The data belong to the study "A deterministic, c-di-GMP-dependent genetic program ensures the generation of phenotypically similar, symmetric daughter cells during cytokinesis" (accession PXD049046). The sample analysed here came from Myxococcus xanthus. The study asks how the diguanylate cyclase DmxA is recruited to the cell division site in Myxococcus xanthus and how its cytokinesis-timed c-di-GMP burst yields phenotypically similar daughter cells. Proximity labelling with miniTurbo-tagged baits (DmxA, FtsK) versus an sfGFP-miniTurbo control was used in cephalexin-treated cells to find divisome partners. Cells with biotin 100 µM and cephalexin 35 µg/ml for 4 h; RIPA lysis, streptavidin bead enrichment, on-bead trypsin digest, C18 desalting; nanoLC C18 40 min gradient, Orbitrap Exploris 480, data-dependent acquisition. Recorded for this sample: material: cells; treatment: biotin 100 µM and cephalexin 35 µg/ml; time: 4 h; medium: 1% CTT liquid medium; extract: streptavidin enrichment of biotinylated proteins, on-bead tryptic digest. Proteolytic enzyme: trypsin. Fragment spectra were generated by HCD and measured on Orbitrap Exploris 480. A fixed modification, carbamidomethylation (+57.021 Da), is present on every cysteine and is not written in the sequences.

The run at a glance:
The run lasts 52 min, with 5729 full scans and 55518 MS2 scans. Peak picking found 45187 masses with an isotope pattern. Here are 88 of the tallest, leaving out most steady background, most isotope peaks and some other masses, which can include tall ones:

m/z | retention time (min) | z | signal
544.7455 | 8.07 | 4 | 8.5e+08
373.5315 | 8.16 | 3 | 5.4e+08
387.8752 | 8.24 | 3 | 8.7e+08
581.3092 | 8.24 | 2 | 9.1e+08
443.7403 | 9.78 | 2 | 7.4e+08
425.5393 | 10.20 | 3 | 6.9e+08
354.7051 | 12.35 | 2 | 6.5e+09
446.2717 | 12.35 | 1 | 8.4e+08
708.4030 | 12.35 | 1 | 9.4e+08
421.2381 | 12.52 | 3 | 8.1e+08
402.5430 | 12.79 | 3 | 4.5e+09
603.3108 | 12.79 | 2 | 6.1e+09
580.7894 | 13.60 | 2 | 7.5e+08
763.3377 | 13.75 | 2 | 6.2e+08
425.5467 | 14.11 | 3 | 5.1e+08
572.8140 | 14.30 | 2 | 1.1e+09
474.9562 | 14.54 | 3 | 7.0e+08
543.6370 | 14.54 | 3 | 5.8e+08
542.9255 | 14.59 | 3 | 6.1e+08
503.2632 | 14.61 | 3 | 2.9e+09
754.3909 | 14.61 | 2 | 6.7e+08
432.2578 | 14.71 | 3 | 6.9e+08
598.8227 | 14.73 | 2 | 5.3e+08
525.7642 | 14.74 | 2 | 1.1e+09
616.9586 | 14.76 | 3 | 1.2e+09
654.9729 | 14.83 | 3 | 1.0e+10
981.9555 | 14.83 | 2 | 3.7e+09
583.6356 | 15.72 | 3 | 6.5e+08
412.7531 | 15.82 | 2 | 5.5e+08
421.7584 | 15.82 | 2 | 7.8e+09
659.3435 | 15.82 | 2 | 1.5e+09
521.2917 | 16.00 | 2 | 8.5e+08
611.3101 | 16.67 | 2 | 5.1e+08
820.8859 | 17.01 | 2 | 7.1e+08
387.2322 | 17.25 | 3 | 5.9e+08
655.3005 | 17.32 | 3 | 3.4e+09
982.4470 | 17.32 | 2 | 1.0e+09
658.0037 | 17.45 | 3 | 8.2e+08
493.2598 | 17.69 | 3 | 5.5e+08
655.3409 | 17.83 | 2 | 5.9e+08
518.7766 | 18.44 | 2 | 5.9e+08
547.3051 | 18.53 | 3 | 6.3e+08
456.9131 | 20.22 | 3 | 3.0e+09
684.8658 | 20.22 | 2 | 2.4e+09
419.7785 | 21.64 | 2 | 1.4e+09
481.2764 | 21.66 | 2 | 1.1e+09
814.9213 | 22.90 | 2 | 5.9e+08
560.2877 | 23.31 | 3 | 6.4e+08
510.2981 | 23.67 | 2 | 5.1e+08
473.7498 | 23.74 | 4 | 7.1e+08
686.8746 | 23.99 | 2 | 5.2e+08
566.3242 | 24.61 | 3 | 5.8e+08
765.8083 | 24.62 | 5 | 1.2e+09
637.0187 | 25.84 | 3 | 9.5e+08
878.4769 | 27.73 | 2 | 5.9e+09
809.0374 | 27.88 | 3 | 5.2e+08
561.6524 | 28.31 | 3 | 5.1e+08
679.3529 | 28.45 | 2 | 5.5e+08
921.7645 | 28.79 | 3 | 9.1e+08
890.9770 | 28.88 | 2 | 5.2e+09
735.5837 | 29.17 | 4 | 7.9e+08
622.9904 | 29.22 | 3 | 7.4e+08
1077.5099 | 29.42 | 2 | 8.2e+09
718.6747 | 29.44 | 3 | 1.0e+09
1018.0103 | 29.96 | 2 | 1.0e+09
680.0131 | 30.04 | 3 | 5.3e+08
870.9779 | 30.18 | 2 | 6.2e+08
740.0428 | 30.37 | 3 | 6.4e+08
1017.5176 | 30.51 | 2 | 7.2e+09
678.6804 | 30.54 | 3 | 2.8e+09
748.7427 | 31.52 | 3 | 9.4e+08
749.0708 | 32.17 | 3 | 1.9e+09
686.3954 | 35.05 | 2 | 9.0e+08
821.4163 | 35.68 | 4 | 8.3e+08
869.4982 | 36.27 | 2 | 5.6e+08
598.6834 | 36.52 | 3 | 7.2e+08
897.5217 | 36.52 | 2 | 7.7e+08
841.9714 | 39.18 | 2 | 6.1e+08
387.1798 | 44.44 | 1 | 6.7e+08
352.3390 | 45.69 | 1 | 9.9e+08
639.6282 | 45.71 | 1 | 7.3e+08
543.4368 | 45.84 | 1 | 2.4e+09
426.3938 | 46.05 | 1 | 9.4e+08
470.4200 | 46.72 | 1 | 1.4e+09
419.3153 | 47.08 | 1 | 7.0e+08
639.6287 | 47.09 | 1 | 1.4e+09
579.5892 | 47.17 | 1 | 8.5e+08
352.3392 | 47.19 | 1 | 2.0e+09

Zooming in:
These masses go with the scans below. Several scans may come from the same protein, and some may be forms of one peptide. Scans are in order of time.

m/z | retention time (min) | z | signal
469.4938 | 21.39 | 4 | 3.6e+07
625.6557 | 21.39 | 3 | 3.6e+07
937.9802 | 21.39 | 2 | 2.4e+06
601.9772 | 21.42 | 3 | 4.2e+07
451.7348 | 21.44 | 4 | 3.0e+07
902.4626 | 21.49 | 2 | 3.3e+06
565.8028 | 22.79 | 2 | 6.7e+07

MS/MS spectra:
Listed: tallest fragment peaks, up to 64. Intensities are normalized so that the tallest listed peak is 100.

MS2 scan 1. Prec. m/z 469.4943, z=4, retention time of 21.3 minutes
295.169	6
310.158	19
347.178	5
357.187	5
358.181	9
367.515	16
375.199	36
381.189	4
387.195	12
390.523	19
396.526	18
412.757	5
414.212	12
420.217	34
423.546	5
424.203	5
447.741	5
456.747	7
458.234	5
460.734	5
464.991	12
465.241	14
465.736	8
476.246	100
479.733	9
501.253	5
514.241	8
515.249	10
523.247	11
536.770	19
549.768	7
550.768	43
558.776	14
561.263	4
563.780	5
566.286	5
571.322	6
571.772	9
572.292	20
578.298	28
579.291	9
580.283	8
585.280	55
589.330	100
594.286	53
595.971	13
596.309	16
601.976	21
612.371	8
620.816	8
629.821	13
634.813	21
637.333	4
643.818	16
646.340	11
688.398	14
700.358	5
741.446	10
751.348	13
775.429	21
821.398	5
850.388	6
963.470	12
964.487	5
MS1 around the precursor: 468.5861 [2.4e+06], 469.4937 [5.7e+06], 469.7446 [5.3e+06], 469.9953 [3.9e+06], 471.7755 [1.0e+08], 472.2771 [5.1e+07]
Call: AASK(bio)HEIHSVLTEAR 0.90
From: Acetyl-coenzyme A synthetase (acsA, Q1D984)
Peaks accounted for: 375.199 (y3); 476.246 (y4); 589.330 (y5); 295.169 (y5++); 688.398 (y6); 775.429 (y7); 456.747 (y8++); 646.340 (y11++); 578.298 (y13+++); 601.976 (y14+++); 850.388 (b6); 963.470 (b7); 550.768 (b8++); 367.515 (b8+++); 594.286 (b9++); 396.526 (b9+++); 643.818 (b10++); 700.358 (b11++); 357.187 (y3-H2O); 458.234 (y4-H2O); 571.322 (y5-H2O); 447.741 (y8-H2O++); 637.333 (y11-H2O++); 585.280 (b9-H2O++); 634.813 (b10-H2O++); 464.991 (precursor-H2O++++); 465.241 (precursor-NH3++++)

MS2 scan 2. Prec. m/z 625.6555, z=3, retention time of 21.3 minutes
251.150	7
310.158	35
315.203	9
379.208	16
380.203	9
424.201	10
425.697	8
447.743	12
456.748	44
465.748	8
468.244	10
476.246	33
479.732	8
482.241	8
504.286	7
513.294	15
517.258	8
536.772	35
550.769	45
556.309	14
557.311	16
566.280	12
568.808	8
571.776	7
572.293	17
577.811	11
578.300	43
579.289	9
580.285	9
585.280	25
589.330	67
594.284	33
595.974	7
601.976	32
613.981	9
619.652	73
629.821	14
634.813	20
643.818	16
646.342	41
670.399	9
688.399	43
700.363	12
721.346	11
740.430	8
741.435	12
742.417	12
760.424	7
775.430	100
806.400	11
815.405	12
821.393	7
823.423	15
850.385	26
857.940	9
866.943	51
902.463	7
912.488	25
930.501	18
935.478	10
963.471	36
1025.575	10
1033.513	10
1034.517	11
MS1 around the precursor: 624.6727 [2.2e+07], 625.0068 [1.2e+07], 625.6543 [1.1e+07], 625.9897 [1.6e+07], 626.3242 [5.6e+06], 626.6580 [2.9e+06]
The same neutral mass as scan 1, in a different charge state and at about the same time. Shared peaks include that scan's y4, y5, y6, y7, y8++, y11++, y13+++ and y14+++.
Call: AASK(bio)HEIHSVLTEAR 0.90
From: Acetyl-coenzyme A synthetase (acsA, Q1D984)
Peaks accounted for: 476.246 (y4); 589.330 (y5); 688.399 (y6); 775.430 (y7); 912.488 (y8); 456.748 (y8++); 1025.575 (y9); 513.294 (y9++); 577.811 (y10++); 646.342 (y11++); 823.423 (y12++); 866.943 (y13++); 578.300 (y13+++); 902.463 (y14++); 601.976 (y14+++); 721.346 (b5); 850.385 (b6); 425.697 (b6++); 963.471 (b7); 482.241 (b7++); 550.769 (b8++); 594.284 (b9++); 643.818 (b10++); 700.363 (b11++); 815.405 (b13++); 447.743 (y8-H2O++); 504.286 (y9-H2O++); 568.808 (y10-H2O++); 857.940 (y13-H2O++); 566.280 (b4-H2O); 585.280 (b9-H2O++); 634.813 (b10-H2O++); 806.400 (b13-H2O++); 935.478 (a7); 619.652 (precursor-H2O+++); 251.150 (internal-IH)

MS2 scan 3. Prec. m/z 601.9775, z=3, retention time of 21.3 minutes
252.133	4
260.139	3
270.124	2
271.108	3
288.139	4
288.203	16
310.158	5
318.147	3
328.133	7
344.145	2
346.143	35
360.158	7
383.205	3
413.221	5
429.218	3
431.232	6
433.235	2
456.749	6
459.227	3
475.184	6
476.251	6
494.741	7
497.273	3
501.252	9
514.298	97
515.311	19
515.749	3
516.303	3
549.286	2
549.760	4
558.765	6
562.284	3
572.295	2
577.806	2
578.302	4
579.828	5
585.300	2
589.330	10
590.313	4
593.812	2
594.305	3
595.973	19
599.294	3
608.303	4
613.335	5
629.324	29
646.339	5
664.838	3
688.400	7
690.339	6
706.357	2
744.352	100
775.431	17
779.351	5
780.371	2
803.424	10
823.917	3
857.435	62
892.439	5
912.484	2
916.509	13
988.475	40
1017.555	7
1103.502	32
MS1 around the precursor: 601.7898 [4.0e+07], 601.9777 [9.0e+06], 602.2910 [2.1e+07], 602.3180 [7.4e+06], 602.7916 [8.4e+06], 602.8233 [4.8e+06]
Relative to scan 2, this peptide measures about 71.03 Da lighter. Shared peaks include scan 2's y5, y6, y7, y8, y8++, y10++, y11++ and y13+++. Moved by the same mass, divided by the ion's charge: that scan's b6 to 779.351 (b5 here), b7 to 892.439 (b6 here), b9++ to 558.765 (b8++ here), b10++ to 608.303 (b9++ here), b11++ to 664.838 (b10++ here).
Call: ASK(bio)HEIHSVLTEAR 0.90
From: Acetyl-coenzyme A synthetase (acsA, Q1D984)
Peaks accounted for: 476.251 (y4); 589.330 (y5); 688.400 (y6); 775.431 (y7); 912.484 (y8); 456.749 (y8++); 577.806 (y10++); 646.339 (y11++); 431.232 (y11+++); 549.286 (y12+++); 578.302 (y13+++); 779.351 (b5); 892.439 (b6); 558.765 (b8++); 608.303 (b9++); 664.838 (b10++); 459.227 (y4-NH3); 572.295 (y5-NH3); 549.760 (b8-H2O++); 599.294 (b9-H2O++); 706.357 (b11-H2O++); 595.973 (precursor-H2O+++)

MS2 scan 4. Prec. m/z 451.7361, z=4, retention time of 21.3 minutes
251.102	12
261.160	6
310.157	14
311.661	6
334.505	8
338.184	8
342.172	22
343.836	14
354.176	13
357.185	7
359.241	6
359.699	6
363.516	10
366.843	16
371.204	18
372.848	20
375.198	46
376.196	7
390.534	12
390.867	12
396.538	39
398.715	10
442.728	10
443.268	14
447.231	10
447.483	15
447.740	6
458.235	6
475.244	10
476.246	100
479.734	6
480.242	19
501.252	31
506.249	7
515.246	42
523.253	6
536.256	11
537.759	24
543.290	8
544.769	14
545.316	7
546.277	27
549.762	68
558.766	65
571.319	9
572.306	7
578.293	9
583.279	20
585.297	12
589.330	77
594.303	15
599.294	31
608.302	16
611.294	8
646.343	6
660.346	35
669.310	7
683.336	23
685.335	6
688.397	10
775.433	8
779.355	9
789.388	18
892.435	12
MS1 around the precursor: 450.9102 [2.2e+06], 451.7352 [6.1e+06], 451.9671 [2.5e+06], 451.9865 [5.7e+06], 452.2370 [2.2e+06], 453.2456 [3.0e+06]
Same neutral mass as scan 3, at another charge and at about the same time. Recurring here: scan 3's b8++, b9++, y4, y5, y6, y7, y11++ and y13+++.
Call: ASK(bio)HEIHSVLTEAR 0.90
From: Acetyl-coenzyme A synthetase (acsA, Q1D984)
Peaks accounted for: 375.198 (y3); 476.246 (y4); 589.330 (y5); 688.397 (y6); 775.433 (y7); 646.343 (y11++); 578.293 (y13+++); 779.355 (b5); 892.435 (b6); 515.246 (b7++); 343.836 (b7+++); 558.766 (b8++); 372.848 (b8+++); 608.302 (b9++); 357.185 (y3-H2O); 458.235 (y4-H2O); 571.319 (y5-H2O); 572.306 (y5-NH3); 447.740 (y8-H2O++); 506.249 (b7-H2O++); 549.762 (b8-H2O++); 599.294 (b9-H2O++); 447.231 (precursor-H2O++++); 447.483 (precursor-NH3++++); 338.184 (internal-IHS)

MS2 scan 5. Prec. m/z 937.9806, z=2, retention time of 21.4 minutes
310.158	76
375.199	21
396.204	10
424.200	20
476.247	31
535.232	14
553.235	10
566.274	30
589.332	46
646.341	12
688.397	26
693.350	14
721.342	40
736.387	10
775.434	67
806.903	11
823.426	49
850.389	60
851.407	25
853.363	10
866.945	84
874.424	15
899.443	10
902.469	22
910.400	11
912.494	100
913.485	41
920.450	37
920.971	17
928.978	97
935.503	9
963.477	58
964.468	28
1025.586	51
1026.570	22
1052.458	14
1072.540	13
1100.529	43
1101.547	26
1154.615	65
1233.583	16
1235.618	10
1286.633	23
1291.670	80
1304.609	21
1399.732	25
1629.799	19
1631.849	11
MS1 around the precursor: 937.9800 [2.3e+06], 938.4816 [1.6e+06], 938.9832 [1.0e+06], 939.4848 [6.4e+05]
The same neutral mass as scan 1, in a different charge state and at about the same time. Shared peaks include scan 1's b6, b7, y3, y4, y5, y6, y7 and y11++.
Call: AASK(bio)HEIHSVLTEAR 0.90
From: Acetyl-coenzyme A synthetase (acsA, Q1D984)
Peaks accounted for: 375.199 (y3); 476.247 (y4); 589.332 (y5); 688.397 (y6); 775.434 (y7); 912.494 (y8); 1025.586 (y9); 1154.615 (y10); 1291.670 (y11); 646.341 (y11++); 823.426 (y12++); 866.945 (y13++); 902.469 (y14++); 721.342 (b5); 850.389 (b6); 963.477 (b7); 1100.529 (b8); 1286.633 (b10); 1399.732 (b11); 1629.799 (b13); 566.274 (b4-H2O); 806.903 (b13-NH3++); 693.350 (a5); 1072.540 (a8); 928.978 (precursor-H2O++)

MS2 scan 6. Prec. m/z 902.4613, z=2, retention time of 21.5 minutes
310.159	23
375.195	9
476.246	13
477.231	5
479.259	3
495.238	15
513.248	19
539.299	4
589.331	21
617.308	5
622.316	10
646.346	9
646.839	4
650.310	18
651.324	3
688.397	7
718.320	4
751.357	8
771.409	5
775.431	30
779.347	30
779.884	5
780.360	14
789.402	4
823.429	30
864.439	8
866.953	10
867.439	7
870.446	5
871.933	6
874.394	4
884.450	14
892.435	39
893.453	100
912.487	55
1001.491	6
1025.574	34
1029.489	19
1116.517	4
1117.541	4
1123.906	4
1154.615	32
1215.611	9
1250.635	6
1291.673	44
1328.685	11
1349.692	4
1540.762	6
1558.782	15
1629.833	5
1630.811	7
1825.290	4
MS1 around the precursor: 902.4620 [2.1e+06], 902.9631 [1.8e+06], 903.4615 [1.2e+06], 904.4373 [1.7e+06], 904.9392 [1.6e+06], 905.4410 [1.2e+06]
Same neutral mass as scan 3, at another charge and at about the same time. Shared peaks include that scan's b5, b6, y4, y5, y6, y7, y8 and y11++.
Call: ASK(bio)HEIHSVLTEAR 0.90
From: Acetyl-coenzyme A synthetase (acsA, Q1D984)
Peaks accounted for: 375.195 (y3); 476.246 (y4); 589.331 (y5); 688.397 (y6); 775.431 (y7); 912.487 (y8); 1025.574 (y9); 1154.615 (y10); 1291.673 (y11); 646.346 (y11++); 823.429 (y12++); 866.953 (y13++); 513.248 (b3); 650.310 (b4); 779.347 (b5); 892.435 (b6); 1029.489 (b7); 1116.517 (b8); 1215.611 (b9); 1328.685 (b10); 1558.782 (b12); 779.884 (b12++); 1629.833 (b13); 495.238 (b3-H2O); 1540.762 (b12-H2O); 622.316 (a4); 751.357 (a5); 864.439 (a6); 893.453 (precursor-H2O++)

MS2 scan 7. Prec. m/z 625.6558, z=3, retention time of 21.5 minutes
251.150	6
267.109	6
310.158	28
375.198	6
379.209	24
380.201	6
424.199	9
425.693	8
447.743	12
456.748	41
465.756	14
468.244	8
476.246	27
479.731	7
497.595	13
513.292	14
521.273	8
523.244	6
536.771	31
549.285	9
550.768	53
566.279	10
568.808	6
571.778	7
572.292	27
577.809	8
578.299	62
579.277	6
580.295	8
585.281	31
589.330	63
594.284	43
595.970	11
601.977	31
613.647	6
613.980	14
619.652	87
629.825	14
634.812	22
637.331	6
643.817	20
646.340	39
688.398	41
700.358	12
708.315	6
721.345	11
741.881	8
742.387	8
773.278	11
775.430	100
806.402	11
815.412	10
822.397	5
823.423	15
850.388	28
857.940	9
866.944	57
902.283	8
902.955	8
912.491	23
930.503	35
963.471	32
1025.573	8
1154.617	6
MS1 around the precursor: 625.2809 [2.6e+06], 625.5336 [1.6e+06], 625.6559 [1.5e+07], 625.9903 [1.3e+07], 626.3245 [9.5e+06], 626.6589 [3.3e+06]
The same precursor as scan 2 and at about the same time. Shared peaks include that scan's y9, y9++, y10++, y11++, y12++, y13++, y13+++ and y14+++.
Call: AASK(bio)HEIHSVLTEAR 0.90
From: Acetyl-coenzyme A synthetase (acsA, Q1D984)
Peaks accounted for: 375.198 (y3); 476.246 (y4); 589.330 (y5); 688.398 (y6); 775.430 (y7); 912.491 (y8); 456.748 (y8++); 1025.573 (y9); 513.292 (y9++); 1154.617 (y10); 577.809 (y10++); 646.340 (y11++); 823.423 (y12++); 549.285 (y12+++); 866.944 (y13++); 578.299 (y13+++); 601.977 (y14+++); 721.345 (b5); 850.388 (b6); 425.693 (b6++); 963.471 (b7); 550.768 (b8++); 594.284 (b9++); 643.817 (b10++); 700.358 (b11++); 815.412 (b13++); 379.209 (y7-H2O++); 447.743 (y8-H2O++); 568.808 (y10-H2O++); 637.331 (y11-H2O++); 857.940 (y13-H2O++); 566.279 (b4-H2O); 585.281 (b9-H2O++); 634.812 (b10-H2O++); 741.881 (b12-H2O++); 806.402 (b13-H2O++); 822.397 (a6); 619.652 (precursor-H2O+++); 251.150 (internal-IH); 267.109 (internal-HE); 708.315 (internal-SK(bio)HE); 742.387 (b12-H2O++ isotope)

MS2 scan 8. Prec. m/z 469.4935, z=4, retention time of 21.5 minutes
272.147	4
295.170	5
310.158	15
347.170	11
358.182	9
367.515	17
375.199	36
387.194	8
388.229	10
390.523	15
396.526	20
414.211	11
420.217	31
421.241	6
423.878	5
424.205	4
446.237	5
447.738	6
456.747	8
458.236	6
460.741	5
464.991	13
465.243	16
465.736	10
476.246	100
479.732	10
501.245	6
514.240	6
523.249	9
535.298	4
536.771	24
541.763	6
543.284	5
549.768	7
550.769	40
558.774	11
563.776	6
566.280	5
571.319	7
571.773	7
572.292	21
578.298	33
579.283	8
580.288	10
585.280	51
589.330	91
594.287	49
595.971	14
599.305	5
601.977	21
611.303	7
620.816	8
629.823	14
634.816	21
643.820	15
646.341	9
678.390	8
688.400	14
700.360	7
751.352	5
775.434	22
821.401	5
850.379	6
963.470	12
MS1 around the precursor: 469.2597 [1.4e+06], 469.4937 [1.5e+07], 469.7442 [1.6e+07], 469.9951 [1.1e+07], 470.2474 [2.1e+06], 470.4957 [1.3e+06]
The same neutral mass as scan 2, at another charge and at about the same time. The peaks in common include that scan's y4, y5, y6, y7, y8++, y11++, y13+++ and y14+++.
Call: AASK(bio)HEIHSVLTEAR 0.90
From: Acetyl-coenzyme A synthetase (acsA, Q1D984)
Peaks accounted for: 375.199 (y3); 476.246 (y4); 589.330 (y5); 295.170 (y5++); 688.400 (y6); 775.434 (y7); 456.747 (y8++); 646.341 (y11++); 578.298 (y13+++); 601.977 (y14+++); 850.379 (b6); 963.470 (b7); 550.769 (b8++); 367.515 (b8+++); 594.287 (b9++); 396.526 (b9+++); 643.820 (b10++); 700.360 (b11++); 458.236 (y4-H2O); 571.319 (y5-H2O); 447.738 (y8-H2O++); 566.280 (b4-H2O); 541.763 (b8-H2O++); 585.280 (b9-H2O++); 634.816 (b10-H2O++); 464.991 (precursor-H2O++++); 465.243 (precursor-NH3++++)

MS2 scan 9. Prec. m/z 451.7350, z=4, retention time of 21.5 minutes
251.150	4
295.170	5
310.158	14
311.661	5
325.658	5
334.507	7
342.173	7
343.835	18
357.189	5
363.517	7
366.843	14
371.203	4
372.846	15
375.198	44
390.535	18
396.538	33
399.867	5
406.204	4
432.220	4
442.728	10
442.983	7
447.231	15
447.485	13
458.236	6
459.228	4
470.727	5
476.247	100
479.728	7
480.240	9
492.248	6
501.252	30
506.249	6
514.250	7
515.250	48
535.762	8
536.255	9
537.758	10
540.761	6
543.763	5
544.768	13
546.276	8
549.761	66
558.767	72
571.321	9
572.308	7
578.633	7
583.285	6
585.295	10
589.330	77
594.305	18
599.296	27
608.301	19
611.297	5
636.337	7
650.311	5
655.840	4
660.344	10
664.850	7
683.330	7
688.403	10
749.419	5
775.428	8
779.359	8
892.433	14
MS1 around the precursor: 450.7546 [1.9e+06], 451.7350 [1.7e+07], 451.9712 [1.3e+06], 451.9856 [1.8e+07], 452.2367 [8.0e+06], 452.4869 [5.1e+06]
The same neutral mass as scan 3, at another charge and at about the same time. The peaks in common include scan 3's b6, b8++, b9++, b10++, y4, y5, y6 and y7.
Call: ASK(bio)HEIHSVLTEAR 0.90
From: Acetyl-coenzyme A synthetase (acsA, Q1D984)
Peaks accounted for: 375.198 (y3); 476.247 (y4); 589.330 (y5); 295.170 (y5++); 688.403 (y6); 775.428 (y7); 650.311 (b4); 325.658 (b4++); 779.359 (b5); 892.433 (b6); 515.250 (b7++); 343.835 (b7+++); 558.767 (b8++); 372.846 (b8+++); 608.301 (b9++); 664.850 (b10++); 357.189 (y3-H2O); 458.236 (y4-H2O); 571.321 (y5-H2O); 572.308 (y5-NH3); 506.249 (b7-H2O++); 549.761 (b8-H2O++); 599.296 (b9-H2O++); 655.840 (b10-H2O++); 447.231 (precursor-H2O++++); 251.150 (internal-IH); 447.485 (precursor-H2O++++ isotope)

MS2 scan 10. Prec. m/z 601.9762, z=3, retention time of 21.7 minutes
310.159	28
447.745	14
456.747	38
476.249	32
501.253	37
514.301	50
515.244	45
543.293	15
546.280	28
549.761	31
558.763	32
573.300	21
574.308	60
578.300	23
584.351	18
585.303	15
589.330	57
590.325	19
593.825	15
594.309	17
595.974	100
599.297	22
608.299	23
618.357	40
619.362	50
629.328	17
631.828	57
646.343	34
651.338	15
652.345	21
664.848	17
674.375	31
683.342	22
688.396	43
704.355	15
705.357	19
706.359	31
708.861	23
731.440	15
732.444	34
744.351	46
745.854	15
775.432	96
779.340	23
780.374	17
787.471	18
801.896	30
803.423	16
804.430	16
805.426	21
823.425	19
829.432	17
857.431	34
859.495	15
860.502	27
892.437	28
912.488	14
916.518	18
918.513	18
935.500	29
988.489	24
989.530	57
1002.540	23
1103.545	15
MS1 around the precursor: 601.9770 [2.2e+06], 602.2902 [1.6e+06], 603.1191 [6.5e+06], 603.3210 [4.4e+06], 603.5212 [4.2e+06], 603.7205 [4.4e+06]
Same neutral mass as scan 6, in a different charge state and at about the same time. Shared peaks include scan 6's b6, y4, y5, y6, y7, y8, y11++ and y12++.
Call: ASK(bio)HEIHSVLTEAR 0.90
From: Acetyl-coenzyme A synthetase (acsA, Q1D984)
Peaks accounted for: 476.249 (y4); 589.330 (y5); 688.396 (y6); 775.432 (y7); 912.488 (y8); 456.747 (y8++); 646.343 (y11++); 823.425 (y12++); 578.300 (y13+++); 779.340 (b5); 892.437 (b6); 515.244 (b7++); 558.763 (b8++); 608.299 (b9++); 664.848 (b10++); 447.745 (y8-H2O++); 549.761 (b8-H2O++); 599.297 (b9-H2O++); 706.359 (b11-H2O++); 595.974 (precursor-H2O+++)

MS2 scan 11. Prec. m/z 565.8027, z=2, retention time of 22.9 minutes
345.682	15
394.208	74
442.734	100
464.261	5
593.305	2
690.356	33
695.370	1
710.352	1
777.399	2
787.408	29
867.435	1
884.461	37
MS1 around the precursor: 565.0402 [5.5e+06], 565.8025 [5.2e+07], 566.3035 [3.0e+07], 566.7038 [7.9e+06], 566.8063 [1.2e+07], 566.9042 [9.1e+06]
Call: VFPPPEAFAR 0.99
From: Acetyl-coenzyme A synthetase (acsA, Q1D984)
Peaks accounted for: 464.261 (y4); 593.305 (y5); 690.356 (y6); 345.682 (y6++); 787.408 (y7); 394.208 (y7++); 884.461 (y8); 442.734 (y8++); 867.435 (b8-H2O)

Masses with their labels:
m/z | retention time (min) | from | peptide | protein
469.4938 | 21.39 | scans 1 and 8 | AASK(bio)HEIHSVLTEAR | acsA
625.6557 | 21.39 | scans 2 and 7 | AASK(bio)HEIHSVLTEAR | acsA
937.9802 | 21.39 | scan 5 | AASK(bio)HEIHSVLTEAR | acsA
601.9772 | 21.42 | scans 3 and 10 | ASK(bio)HEIHSVLTEAR | acsA
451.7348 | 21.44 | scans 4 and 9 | ASK(bio)HEIHSVLTEAR | acsA
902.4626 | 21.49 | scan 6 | ASK(bio)HEIHSVLTEAR | acsA
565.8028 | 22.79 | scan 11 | VFPPPEAFAR | acsA

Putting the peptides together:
- Scans 1, 2, 3, 4, 5, 6, 7, 8, 9, 10 and 11: 3 peptides of Acetyl-coenzyme A synthetase (acsA, Q1D984). These scans cover residues 9-33 of its 658 residues.